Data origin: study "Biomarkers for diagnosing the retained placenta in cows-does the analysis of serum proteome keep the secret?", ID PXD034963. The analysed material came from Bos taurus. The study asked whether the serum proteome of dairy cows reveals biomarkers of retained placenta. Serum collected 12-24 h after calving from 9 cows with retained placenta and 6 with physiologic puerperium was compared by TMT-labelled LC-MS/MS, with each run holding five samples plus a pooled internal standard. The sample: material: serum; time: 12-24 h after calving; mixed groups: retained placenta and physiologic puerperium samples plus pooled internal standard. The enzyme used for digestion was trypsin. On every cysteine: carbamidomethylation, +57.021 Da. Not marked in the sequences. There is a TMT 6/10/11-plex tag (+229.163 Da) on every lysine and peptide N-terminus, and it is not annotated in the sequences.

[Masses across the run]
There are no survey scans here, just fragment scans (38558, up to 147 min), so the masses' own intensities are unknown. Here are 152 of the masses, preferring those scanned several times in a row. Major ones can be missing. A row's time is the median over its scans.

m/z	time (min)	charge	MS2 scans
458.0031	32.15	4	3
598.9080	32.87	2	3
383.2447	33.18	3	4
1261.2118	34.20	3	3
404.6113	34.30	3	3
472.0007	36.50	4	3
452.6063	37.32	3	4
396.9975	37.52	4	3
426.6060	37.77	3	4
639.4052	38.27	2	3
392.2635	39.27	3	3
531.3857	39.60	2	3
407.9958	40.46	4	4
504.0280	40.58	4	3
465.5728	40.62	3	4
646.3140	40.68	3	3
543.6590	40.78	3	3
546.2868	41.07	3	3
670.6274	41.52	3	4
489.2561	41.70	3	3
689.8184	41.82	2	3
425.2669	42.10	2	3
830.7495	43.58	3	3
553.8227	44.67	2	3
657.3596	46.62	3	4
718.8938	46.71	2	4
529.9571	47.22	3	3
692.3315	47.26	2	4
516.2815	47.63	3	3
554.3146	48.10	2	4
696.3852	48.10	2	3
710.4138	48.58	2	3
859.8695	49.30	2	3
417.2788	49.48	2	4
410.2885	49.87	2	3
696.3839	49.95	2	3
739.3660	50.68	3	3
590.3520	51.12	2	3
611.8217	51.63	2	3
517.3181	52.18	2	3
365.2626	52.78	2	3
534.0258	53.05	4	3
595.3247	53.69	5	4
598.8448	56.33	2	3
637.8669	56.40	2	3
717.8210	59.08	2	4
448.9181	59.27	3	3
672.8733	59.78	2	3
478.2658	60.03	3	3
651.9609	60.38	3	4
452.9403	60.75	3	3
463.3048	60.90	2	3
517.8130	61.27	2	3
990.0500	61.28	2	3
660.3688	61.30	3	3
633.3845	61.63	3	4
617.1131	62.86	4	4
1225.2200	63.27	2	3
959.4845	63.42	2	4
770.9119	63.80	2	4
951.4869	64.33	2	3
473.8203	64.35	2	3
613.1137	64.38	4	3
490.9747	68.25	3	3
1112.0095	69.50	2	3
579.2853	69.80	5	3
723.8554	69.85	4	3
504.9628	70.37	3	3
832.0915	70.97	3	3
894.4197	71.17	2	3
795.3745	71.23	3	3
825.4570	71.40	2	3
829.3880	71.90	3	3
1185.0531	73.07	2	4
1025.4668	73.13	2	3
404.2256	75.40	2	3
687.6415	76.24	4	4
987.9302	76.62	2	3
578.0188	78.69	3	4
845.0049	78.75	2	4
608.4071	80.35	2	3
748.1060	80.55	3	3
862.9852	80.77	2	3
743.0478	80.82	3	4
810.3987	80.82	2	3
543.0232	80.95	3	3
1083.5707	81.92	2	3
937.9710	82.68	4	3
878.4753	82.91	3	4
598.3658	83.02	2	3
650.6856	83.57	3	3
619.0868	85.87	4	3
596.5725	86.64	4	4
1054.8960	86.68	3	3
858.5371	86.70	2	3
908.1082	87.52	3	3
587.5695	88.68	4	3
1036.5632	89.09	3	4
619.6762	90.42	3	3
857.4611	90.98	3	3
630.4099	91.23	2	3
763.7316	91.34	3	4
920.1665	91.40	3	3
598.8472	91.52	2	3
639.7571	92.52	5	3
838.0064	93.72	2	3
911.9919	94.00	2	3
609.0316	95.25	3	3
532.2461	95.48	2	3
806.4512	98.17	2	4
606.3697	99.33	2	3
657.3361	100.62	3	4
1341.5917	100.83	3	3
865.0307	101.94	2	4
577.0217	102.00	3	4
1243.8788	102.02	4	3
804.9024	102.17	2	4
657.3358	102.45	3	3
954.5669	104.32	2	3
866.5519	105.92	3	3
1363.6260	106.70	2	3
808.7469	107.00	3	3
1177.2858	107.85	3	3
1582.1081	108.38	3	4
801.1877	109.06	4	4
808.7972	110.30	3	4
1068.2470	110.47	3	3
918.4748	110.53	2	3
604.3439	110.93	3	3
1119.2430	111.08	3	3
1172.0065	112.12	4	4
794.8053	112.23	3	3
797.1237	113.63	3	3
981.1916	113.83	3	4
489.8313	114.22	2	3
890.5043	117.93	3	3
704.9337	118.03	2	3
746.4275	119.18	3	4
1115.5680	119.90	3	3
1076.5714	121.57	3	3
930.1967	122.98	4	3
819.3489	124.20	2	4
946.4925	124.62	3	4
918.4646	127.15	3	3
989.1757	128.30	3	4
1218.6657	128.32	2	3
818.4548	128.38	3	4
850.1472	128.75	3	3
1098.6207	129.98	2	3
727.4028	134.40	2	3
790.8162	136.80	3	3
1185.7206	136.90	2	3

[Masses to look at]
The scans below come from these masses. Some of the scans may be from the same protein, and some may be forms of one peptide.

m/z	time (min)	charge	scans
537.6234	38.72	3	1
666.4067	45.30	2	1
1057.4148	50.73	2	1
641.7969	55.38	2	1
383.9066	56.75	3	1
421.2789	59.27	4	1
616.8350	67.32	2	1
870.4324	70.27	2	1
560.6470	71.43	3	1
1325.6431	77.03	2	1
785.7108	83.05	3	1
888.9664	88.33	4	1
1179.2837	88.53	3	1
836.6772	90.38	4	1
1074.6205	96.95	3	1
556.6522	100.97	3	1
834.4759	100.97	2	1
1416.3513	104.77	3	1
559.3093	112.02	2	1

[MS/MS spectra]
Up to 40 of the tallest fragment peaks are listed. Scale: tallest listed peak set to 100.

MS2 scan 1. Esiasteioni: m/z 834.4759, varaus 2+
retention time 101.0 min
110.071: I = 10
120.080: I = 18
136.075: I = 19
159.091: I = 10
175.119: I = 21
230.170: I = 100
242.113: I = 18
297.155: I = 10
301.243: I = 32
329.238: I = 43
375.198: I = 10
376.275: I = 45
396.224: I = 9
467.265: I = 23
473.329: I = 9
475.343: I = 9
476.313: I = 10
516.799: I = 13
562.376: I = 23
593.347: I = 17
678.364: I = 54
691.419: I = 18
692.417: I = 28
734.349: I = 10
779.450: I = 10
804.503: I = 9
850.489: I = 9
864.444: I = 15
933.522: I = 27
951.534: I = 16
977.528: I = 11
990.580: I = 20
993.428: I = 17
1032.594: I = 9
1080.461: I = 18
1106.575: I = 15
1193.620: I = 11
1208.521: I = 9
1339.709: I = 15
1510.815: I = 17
Assignments: 376.275 -> y1 +K, 475.343 -> y2 +V, 562.376 -> y3 +S, 691.419 -> y4 +E, 804.503 -> y5 +L, 990.580 -> y6 +W, 1339.709 -> y9 +FSD, 329.238 -> b1 +V, 678.364 -> b4 +FSD, 864.444 -> b5 +W, 977.528 -> b6 +L, 1106.575 -> b7 +E, 301.243 -> a1, 120.080 -> F immonium, 159.091 -> W immonium, 230.170 -> intact tag
Putative IDs:
- VFSDWLESVK (confident, 99%)
Source protein: Complement component C6 (C6, Q29RU4)

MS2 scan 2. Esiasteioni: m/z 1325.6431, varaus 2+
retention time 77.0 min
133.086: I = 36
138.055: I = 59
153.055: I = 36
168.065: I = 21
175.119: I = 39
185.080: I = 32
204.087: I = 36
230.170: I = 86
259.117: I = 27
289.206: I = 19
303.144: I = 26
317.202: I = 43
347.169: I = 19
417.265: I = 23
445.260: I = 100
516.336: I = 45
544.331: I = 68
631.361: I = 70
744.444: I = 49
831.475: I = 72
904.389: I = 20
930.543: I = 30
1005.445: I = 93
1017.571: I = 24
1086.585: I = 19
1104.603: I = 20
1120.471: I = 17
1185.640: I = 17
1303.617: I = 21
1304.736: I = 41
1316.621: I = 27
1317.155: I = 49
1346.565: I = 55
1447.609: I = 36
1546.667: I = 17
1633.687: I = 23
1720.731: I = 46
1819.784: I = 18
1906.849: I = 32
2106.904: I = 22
Assignments: 175.119 -> y1 +R, 904.389 -> y7, 1005.445 -> y8 +T, 1120.471 -> y9 +D, 1346.565 -> y11 +PE, 1447.609 -> y12 +T, 1546.667 -> y13 +V, 1633.687 -> y14 +S, 1720.731 -> y15 +S, 1819.784 -> y16 +V, 1906.849 -> y17 +S, 317.202 -> b1 +S, 445.260 -> b2 +Q, 544.331 -> b3 +V, 631.361 -> b4 +S, 744.444 -> b5 +L, 831.475 -> b6 +S, 930.543 -> b7 +V, 1017.571 -> b8 +S, 1104.603 -> b9 +S, 1304.736 -> b11 +VT, 1086.585 -> b9-H2O, 289.206 -> a1, 417.265 -> a2, 516.336 -> a3, 1316.621 -> prec-H2O++, 230.170 -> intact tag
Putative IDs:
- SQVSLSVSSVTPEDTATYYCAR (confident, 99%)
Source protein: Ig heavy chain variable region (A0A6B9SBJ6)

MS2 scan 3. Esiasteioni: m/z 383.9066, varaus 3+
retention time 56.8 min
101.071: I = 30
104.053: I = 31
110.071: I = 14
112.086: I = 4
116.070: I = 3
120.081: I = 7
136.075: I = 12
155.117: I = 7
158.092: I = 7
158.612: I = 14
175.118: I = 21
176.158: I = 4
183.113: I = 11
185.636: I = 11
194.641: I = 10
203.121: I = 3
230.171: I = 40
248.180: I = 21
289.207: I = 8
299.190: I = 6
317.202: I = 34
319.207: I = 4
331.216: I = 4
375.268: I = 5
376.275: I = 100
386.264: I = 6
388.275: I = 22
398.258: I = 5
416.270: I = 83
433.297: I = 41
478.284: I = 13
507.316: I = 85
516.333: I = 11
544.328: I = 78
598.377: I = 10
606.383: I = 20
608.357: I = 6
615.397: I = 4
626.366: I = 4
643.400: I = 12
Assignments: none made
Putative IDs: no confident match

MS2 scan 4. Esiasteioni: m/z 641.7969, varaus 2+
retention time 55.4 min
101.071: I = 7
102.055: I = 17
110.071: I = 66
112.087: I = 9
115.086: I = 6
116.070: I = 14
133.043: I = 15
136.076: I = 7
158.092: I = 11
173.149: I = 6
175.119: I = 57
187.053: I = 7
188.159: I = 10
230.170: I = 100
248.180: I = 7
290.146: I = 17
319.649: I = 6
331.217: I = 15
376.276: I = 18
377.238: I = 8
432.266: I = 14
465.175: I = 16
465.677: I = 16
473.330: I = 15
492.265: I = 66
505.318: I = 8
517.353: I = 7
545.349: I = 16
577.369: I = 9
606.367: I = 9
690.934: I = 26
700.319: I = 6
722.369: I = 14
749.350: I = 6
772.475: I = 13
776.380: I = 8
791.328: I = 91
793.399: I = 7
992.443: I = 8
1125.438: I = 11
Assignments: 175.119 -> y1 +R, 791.328 -> y6, 377.238 -> b1 +F, 492.265 -> b2 +D, 749.350 -> b4 +PC, 158.092 -> y1-NH3, 101.071 -> Q immonium, 112.087 -> R-NH3 immonium, 133.043 -> C(cam) immonium, 230.170 -> intact tag
Putative IDs:
- FDPCQCAR (confident, 98%)
Source protein: Complement component C6 (C6, Q29RU4)

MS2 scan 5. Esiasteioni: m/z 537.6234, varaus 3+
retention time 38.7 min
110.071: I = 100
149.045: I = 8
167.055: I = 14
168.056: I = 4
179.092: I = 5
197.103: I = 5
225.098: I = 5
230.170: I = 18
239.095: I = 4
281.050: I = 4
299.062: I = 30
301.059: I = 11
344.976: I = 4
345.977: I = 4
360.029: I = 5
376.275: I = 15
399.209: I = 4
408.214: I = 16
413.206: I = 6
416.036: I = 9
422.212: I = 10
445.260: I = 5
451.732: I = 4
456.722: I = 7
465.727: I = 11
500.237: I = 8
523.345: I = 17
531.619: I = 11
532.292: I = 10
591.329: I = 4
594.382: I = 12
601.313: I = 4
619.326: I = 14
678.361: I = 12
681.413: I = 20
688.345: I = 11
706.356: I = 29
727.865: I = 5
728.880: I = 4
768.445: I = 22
Assignments: 376.275 -> y1 +K, 523.345 -> y2 +F, 594.382 -> y3 +A, 681.413 -> y4 +S, 768.445 -> y5 +S, 445.260 -> b2 +SQ, 532.292 -> b3 +S, 619.326 -> b4 +S, 706.356 -> b5 +S, 422.212 -> b6++ +H, 465.727 -> b7++ +S, 601.313 -> b4-H2O, 688.345 -> b5-H2O, 413.206 -> b6-H2O++, 456.722 -> b7-H2O++, 500.237 -> b8-H2O++, 591.329 -> a4, 678.361 -> a5, 531.619 -> prec-H2O+++, 197.103 -> internal-SH-CO, 225.098 -> internal-SH, 110.071 -> H immonium, 230.170 -> intact tag
Putative IDs:
- SQSSSHSSAFK (confident, 99%)
Source protein: Complement component C6 (C6, Q29RU4)

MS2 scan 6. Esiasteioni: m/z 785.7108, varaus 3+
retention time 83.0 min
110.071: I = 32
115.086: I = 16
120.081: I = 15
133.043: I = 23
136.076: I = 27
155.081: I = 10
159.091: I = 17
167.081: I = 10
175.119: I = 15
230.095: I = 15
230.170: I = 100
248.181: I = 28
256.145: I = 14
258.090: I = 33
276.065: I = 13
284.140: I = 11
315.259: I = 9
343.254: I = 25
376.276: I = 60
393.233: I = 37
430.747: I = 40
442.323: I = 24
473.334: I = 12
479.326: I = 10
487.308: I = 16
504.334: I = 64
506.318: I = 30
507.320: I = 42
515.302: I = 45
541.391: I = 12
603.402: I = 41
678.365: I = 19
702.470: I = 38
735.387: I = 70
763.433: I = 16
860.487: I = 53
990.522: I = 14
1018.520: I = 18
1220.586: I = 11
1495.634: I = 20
Assignments: 376.276 -> y1 +K, 504.334 -> y2 +Q, 603.402 -> y3 +V, 763.433 -> y4 +C, 860.487 -> y5 +P, 430.747 -> y5++, 343.254 -> b1 +L, 515.302 -> b3 +GD, 678.365 -> b4 +Y, 735.387 -> b5 +G, 1018.520 -> b7 +PW, 1220.586 -> b9 +SD, 1495.634 -> b11 +CD, 315.259 -> a1, 487.308 -> a3, 990.522 -> a7, 155.081 -> internal-GP, 230.095 -> internal-PC-CO, 256.145 -> internal-PW-CO, 258.090 -> internal-PC, 276.065 -> internal-DC, 284.140 -> internal-PW, 133.043 -> C(cam) immonium, 136.076 -> Y immonium, 159.091 -> W immonium, 230.170 -> intact tag
Putative IDs:
- LGDYGPWSDCDPCVQK (confident, 99%)
Source protein: Complement component C6 (C6, Q29RU4)

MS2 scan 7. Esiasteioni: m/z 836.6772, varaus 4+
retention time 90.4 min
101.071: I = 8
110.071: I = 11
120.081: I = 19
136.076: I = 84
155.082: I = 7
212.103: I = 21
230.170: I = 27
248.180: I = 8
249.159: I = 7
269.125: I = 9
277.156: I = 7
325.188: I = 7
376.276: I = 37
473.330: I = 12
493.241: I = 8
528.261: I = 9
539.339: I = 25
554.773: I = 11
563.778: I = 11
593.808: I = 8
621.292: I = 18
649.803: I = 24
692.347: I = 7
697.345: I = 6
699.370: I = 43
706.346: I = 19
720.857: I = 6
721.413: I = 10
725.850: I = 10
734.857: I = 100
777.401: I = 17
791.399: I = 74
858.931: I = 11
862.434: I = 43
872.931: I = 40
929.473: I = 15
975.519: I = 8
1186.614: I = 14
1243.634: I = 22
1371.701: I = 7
Assignments: 376.276 -> y1 +K, 721.413 -> b4, 791.399 -> b5-NH3, 528.261 -> internal-VYHQ, 101.071 -> Q immonium, 110.071 -> H immonium, 136.076 -> Y immonium, 230.170 -> intact tag
Putative IDs:
- DQIISCCLAVYHQVCQTMLPTPTK with a sodium ion in place of a proton (+21.982 Da) (unlocalised) (tentative, 40%)
- anything else (tentative, 60%)
Source protein: Dynein axonemal heavy chain 14 (DNAH14, F1MZU0), if the peptide is right

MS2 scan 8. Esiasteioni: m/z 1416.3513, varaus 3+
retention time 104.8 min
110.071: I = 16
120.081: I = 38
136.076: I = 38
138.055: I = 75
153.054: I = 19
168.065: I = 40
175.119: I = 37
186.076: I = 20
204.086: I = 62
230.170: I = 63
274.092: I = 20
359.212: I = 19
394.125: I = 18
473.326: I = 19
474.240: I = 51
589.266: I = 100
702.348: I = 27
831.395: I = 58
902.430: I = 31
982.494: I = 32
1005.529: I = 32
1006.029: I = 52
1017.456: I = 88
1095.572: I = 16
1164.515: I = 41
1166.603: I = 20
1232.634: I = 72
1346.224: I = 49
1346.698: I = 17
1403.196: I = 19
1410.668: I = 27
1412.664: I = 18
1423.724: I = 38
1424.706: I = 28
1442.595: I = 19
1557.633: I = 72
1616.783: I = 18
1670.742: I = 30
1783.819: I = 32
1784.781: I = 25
Assignments: 175.119 -> y1 +R, 982.494 -> y10, 1095.572 -> y11 +L, 1166.603 -> y12 +A, 1423.724 -> y14 +QE, 1005.529 -> y17++ +NKD, 1232.634 -> y21++, 359.212 -> b1 +E, 474.240 -> b2 +D, 589.266 -> b3 +D, 702.348 -> b4 +L, 831.395 -> b5 +E, 902.430 -> b6 +A, 1017.456 -> b7 +D, 1164.515 -> b8 +F, 1442.595 -> b10 +YD, 1557.633 -> b11 +D, 1670.742 -> b12 +L, 1783.819 -> b13 +I, 1412.664 -> b20++, 1410.668 -> prec-NH3+++, 394.125 -> internal-YDD, 120.081 -> F immonium, 136.076 -> Y immonium, 230.170 -> intact tag, 1006.029 -> y17++ M+1
Putative IDs:
- EDDLEADFYDDLIPLEDNKDQEALGSGLATSSFR (confident, 99%)
Source protein: Complement component C6 (C6, Q29RU4)

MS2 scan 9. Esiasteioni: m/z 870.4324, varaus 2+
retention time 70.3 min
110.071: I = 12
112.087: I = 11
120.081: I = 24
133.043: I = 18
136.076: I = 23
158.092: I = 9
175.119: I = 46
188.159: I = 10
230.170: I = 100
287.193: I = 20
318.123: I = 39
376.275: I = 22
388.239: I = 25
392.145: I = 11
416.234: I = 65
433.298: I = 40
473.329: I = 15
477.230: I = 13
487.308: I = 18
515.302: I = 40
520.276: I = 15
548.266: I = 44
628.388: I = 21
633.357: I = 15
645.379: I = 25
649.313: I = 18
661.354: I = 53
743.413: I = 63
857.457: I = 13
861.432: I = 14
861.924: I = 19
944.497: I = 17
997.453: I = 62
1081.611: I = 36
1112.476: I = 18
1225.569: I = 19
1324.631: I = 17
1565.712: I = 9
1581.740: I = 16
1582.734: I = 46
Assignments: 175.119 -> y1 +R, 548.266 -> y5, 649.313 -> y6 +T, 997.453 -> y9 +NSF, 1112.476 -> y10 +D, 1225.569 -> y11 +L, 1324.631 -> y12 +V, 287.193 -> b1 +G, 416.234 -> b2 +E, 515.302 -> b3 +V, 628.388 -> b4 +L, 743.413 -> b5 +D, 857.457 -> b6 +N, 944.497 -> b7 +S, 158.092 -> y1-NH3, 318.123 -> y2-NH3, 388.239 -> a2, 487.308 -> a3, 861.432 -> prec-H2O++, 861.924 -> prec-NH3++, 112.087 -> R-NH3 immonium, 120.081 -> F immonium, 133.043 -> C(cam) immonium, 230.170 -> intact tag
Putative IDs:
- GEVLDNSFTGGVCR (confident, 99%)
Source protein: Complement component C6 (C6, Q29RU4)

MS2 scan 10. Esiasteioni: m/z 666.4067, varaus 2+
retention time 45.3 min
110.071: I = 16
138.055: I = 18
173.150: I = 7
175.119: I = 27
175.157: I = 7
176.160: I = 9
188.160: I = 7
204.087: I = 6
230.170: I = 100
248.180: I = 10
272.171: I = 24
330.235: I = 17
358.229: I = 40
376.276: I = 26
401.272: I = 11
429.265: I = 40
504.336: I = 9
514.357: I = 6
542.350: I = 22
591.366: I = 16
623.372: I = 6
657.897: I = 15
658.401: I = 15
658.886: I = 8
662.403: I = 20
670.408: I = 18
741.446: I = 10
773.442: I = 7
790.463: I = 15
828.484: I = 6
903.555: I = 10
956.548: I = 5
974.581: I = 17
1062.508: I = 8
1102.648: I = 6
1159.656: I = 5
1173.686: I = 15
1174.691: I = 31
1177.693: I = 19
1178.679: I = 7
Assignments: 376.276 -> y1 +K, 504.336 -> y2 +Q, 591.366 -> y3 +S, 662.403 -> y4 +A, 790.463 -> y5 +Q, 903.555 -> y6 +I, 974.581 -> y7 +A, 358.229 -> b1 +Q, 429.265 -> b2 +A, 542.350 -> b3 +I, 670.408 -> b4 +Q, 741.446 -> b5 +A, 828.484 -> b6 +S, 773.442 -> y5-NH3, 330.235 -> a1, 401.272 -> a2, 514.357 -> a3, 657.897 -> prec-NH3++, 230.170 -> intact tag, 658.401 -> prec-NH3++ M+1
Putative IDs:
- QAIQASQK (confident, 99%)
Source protein: Complement component C6 (C6, Q29RU4)

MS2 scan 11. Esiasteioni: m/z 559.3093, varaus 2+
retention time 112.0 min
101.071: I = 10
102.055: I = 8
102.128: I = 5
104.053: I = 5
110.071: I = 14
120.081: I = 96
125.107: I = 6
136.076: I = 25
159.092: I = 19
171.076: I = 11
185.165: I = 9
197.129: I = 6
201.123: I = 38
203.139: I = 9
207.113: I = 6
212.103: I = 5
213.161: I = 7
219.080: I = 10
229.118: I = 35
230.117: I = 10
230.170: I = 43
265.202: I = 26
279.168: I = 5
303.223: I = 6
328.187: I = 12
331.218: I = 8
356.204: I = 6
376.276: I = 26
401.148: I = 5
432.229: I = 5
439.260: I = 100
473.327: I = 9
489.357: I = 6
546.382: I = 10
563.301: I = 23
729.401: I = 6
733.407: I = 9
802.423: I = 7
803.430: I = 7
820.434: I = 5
Assignments: none made
Putative IDs: not identified

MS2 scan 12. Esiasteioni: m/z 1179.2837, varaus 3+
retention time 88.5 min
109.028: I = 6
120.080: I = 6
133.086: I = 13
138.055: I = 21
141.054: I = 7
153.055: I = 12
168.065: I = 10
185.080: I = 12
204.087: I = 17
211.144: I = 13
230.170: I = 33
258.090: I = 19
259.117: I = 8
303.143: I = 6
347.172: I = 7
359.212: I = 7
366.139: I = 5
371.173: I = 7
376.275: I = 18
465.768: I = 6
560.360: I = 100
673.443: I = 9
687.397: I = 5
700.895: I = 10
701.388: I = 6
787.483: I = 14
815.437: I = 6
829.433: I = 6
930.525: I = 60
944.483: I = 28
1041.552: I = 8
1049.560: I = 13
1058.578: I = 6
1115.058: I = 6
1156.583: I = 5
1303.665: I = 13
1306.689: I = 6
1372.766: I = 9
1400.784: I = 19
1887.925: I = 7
Assignments: 376.275 -> y1 +K, 560.360 -> y3 +PS, 673.443 -> y4 +I, 930.525 -> y6 +PC, 465.768 -> y6++, 1058.578 -> y7 +Q, 1306.689 -> y9 +TF, 1400.784 -> b11, 700.895 -> b11++, 829.433 -> b13++ +PC, 944.483 -> b15++ +TE, 1049.560 -> b17++ +PL, 1115.058 -> b18++ +M, 1041.552 -> y7-NH3, 815.437 -> y12-H2O++, 1156.583 -> b19-H2O++, 211.144 -> internal-PL, 258.090 -> internal-PC, 371.173 -> internal-PCI, 120.080 -> F immonium, 230.170 -> intact tag
Putative IDs:
- SILRPSQFGGQPCTEPLMTFQPCIPSK selected as M+1 (fairly confident, 90%)
Source protein: Complement component C6 (C6, Q29RU4)

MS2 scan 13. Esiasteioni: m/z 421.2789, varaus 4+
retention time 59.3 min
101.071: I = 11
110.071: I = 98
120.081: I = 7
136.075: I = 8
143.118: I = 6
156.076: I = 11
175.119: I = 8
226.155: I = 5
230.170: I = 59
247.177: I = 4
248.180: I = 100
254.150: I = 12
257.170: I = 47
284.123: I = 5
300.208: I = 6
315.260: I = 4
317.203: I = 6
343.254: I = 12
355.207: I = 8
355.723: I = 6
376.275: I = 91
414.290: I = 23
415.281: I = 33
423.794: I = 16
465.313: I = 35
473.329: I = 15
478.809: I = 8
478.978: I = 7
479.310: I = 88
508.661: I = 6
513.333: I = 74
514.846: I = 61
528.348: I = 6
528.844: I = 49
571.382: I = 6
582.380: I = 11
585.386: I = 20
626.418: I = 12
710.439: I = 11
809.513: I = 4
Assignments: 376.275 -> y1 +K, 513.333 -> y2 +H, 257.170 -> y2++, 626.418 -> y3 +I, 528.844 -> b5++, 585.386 -> b6++ +I, 110.071 -> H immonium, 230.170 -> intact tag
Putative IDs:
- ENLIKIHK (tentative, 45%)
- anything else (tentative, 55%)
Source protein: Dynein axonemal heavy chain 14 (DNAH14, F1MZU0), if the peptide is right

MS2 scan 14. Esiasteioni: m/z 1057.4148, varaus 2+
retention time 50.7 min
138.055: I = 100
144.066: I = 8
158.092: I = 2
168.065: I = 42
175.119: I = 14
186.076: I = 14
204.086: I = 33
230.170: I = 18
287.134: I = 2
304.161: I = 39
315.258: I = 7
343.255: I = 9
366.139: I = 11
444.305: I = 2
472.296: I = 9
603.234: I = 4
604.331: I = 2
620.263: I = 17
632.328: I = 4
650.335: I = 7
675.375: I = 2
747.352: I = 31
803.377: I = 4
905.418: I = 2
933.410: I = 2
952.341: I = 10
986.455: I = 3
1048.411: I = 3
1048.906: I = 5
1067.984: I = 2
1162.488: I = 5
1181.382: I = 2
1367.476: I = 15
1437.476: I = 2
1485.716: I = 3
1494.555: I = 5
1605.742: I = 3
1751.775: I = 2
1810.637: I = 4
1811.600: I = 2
Assignments: 175.119 -> y1 +R, 304.161 -> y2 +E, 620.263 -> y5 +NSD, 952.341 -> y8 +CGD, 1367.476 -> y12, 343.255 -> b1 +L, 472.296 -> b2 +E, 632.328 -> b3 +C, 747.352 -> b4 +N(deam), 933.410 -> b6 +GE, 1162.488 -> b8 +ND, 1494.555 -> b11 +CGD, 158.092 -> y1-NH3, 287.134 -> y2-NH3, 603.234 -> y5-NH3, 315.258 -> a1, 444.305 -> a2, 604.331 -> a3, 905.418 -> a6, 1048.411 -> prec-H2O++, 1048.906 -> prec-NH3++, 230.170 -> intact tag
Putative IDs:
- LECN(deam)GENDCGDNSDER (confident, 99%)
Source protein: Complement component C6 (C6, Q29RU4)

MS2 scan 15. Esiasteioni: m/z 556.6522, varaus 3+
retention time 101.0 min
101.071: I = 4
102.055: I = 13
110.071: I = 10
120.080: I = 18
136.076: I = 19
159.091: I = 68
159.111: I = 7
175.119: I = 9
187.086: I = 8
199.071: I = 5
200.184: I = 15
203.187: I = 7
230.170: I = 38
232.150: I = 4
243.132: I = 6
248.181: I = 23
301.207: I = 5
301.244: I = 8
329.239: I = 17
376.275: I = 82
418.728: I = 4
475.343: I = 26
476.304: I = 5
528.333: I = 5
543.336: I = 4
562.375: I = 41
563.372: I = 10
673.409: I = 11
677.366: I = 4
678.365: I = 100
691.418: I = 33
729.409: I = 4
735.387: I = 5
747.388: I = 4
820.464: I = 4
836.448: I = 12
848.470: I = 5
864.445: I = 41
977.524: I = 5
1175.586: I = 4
Same neutral mass as scan 1, in a different charge state and at about the same time. Recurring here: scan 1's b1, b4, b5, b6, y1, y2, y3 and y4.
Assignments: 376.275 -> y1 +K, 475.343 -> y2 +V, 562.375 -> y3 +S, 691.418 -> y4 +E, 329.239 -> b1 +V, 476.304 -> b2 +F, 678.365 -> b4 +SD, 864.445 -> b5 +W, 977.524 -> b6 +L, 673.409 -> y4-H2O, 1175.586 -> b8-H2O, 301.244 -> a1, 836.448 -> a5, 243.132 -> internal-LE, 102.055 -> E immonium, 120.080 -> F immonium, 159.091 -> W immonium, 230.170 -> intact tag
Putative IDs:
- VFSDWLESVK (confident, 99%)
Source protein: Complement component C6 (C6, Q29RU4)

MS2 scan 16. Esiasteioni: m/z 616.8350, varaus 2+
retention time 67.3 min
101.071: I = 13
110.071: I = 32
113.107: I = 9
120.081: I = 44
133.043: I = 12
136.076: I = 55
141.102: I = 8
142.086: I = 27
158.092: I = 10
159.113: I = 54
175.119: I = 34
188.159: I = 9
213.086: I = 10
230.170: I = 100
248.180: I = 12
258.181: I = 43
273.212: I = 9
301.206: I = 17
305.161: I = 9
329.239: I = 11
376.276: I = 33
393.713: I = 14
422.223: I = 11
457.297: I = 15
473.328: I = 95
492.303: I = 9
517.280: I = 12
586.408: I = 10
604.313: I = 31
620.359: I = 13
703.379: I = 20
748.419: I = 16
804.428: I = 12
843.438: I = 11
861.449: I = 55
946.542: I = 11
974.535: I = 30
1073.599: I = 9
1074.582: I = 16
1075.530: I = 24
Assignments: 175.119 -> y1 +R, 301.206 -> b1 +A, 457.297 -> b3 +VG, 620.359 -> b4 +Y, 748.419 -> b5 +Q, 158.092 -> y1-NH3, 305.161 -> y2-NH3, 273.212 -> a1, 101.071 -> Q immonium, 120.081 -> F immonium, 136.076 -> Y immonium, 230.170 -> intact tag
Putative IDs:
- AVGYQYFR (confident, 99%)
Source protein: Complement component C6 (C6, Q29RU4)

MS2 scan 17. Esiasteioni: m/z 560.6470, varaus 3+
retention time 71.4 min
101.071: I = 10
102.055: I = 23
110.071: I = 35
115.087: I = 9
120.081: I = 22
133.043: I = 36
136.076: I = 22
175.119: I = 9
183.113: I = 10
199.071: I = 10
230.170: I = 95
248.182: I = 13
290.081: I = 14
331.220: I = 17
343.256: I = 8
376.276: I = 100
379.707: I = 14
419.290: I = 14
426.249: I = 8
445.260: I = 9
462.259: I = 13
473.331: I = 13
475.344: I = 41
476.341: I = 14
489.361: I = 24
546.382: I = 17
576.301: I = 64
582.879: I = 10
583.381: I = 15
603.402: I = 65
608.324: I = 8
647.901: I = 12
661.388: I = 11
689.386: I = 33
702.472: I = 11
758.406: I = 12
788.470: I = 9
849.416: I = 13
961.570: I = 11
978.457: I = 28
Assignments: 376.276 -> y1 +K, 475.344 -> y2 +V, 546.382 -> y3 +A, 603.402 -> y4 +G, 702.472 -> y5 +V, 331.220 -> b1 +T, 462.259 -> b2 +M, 576.301 -> b3 +N, 689.386 -> b4 +I, 849.416 -> b5 +C, 978.457 -> b6 +E, 661.388 -> a4, 290.081 -> internal-CE, 102.055 -> E immonium, 133.043 -> C(cam) immonium, 230.170 -> intact tag
Putative IDs:
- TMNICEVGAVK (confident, 99%)
Source protein: Complement component C6 (C6, Q29RU4)

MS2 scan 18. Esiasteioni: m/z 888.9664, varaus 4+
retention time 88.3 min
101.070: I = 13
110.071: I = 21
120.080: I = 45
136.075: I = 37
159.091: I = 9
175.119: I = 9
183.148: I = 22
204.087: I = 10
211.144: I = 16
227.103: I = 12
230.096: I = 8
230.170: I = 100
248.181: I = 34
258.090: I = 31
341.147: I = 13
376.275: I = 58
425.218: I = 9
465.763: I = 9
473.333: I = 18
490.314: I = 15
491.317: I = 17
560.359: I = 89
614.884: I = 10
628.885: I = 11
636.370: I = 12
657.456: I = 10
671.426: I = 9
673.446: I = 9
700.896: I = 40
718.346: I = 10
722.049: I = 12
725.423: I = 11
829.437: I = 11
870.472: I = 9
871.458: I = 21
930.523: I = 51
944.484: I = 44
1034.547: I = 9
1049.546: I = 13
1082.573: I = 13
Assignments: 376.275 -> y1 +K, 560.359 -> y3 +PS, 673.446 -> y4 +I, 930.523 -> y6 +PC, 465.763 -> y6++, 700.896 -> b11++, 829.437 -> b13++ +PC, 944.484 -> b15++ +TE, 1049.546 -> b17++ +PL, 871.458 -> b14-NH3++, 183.148 -> internal-PL-CO, 211.144 -> internal-PL, 227.103 -> internal-EP, 230.096 -> internal-PC-CO, 258.090 -> internal-PC, 101.070 -> Q immonium, 120.080 -> F immonium, 230.170 -> intact tag
Putative IDs:
- SILRPSQFGGQPCTEPLM(ox)TFQPCIPSK selected as M+2 (fairly confident, 85%)
- anything else (doubtful, 15%)
Source protein: Complement component C6 (C6, Q29RU4)

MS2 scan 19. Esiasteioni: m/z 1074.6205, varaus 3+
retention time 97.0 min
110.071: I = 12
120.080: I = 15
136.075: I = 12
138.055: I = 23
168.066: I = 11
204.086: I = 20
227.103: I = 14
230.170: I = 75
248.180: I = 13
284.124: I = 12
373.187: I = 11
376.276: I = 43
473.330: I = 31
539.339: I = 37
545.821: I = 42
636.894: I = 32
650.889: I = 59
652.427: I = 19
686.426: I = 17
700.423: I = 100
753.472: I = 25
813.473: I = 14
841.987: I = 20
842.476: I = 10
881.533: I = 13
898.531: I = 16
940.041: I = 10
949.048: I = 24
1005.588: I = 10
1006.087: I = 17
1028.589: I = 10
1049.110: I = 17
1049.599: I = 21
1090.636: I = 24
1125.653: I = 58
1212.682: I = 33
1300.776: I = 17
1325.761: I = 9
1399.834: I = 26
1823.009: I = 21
Assignments: 376.276 -> y1 +K, 539.339 -> y2 +Y, 652.427 -> y3 +L, 753.472 -> y4 +T, 881.533 -> y5 +Q, 1028.589 -> y6 +F, 1125.653 -> y7 +P, 1212.682 -> y8 +S, 1325.761 -> y9 +L, 1823.009 -> y14, 1090.636 -> b5, 545.821 -> b5++, 1300.776 -> b7 +PI, 650.889 -> b7++, 1399.834 -> b8 +V, 700.423 -> b8++, 813.473 -> b10++ +PE, 841.987 -> b11++ +G, 898.531 -> b12++ +L, 949.048 -> b13++ +T, 1005.588 -> b14++ +L, 1049.110 -> b15++ +S, 940.041 -> b13-H2O++, 227.103 -> internal-PE, 284.124 -> internal-PEG, 373.187 -> internal-PFQ, 120.080 -> F immonium, 136.075 -> Y immonium, 230.170 -> intact tag, 1006.087 -> b14++ M+1
Putative IDs:
- TECLKPIVPEGLTLSPFQTLYK (confident, 99%)
Source protein: Complement component C6 (C6, Q29RU4)

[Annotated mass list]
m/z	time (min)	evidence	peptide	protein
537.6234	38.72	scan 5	SQSSSHSSAFK	C6
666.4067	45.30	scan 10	QAIQASQK	C6
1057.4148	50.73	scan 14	LECN(deam)GENDCGDNSDER	C6
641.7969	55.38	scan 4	FDPCQCAR	C6
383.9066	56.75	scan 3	not assigned	-
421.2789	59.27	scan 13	ENLIKIHK (only a guess)	DNAH14, if the peptide is right
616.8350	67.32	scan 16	AVGYQYFR	C6
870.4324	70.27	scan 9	GEVLDNSFTGGVCR	C6
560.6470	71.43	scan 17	TMNICEVGAVK	C6
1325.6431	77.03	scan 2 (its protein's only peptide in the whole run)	SQVSLSVSSVTPEDTATYYCAR	Ig heavy chain variable region (A0A6B9SBJ6) (rests on one peptide)
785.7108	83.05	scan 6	LGDYGPWSDCDPCVQK	C6
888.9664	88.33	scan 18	SILRPSQFGGQPCTEPLM(ox)TFQPCIPSK selected as M+2	C6
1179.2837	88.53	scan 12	SILRPSQFGGQPCTEPLMTFQPCIPSK selected as M+1	C6
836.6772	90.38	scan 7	DQIISCCLAVYHQVCQTMLPTPTK + a sodium ion in place of a proton (+21.982 Da) (site open) (only a guess)	DNAH14, if the peptide is right
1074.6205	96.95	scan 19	TECLKPIVPEGLTLSPFQTLYK	C6
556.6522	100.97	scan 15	VFSDWLESVK	C6
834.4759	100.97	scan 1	VFSDWLESVK	C6
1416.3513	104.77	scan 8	EDDLEADFYDDLIPLEDNKDQEALGSGLATSSFR	C6
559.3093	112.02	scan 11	not assigned	-

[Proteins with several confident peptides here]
- Scans 1, 4, 5, 6, 8, 9, 10, 12, 14, 15, 16, 17, 18 and 19: 12 peptides of Complement component C6 (C6, Q29RU4). These scans cover residues 84-99, 105-131, 156-171, 206-219, 247-280, 290-308, 468-477, 518-525, 678-685, 702-723 and 908-918 of its 932 residues.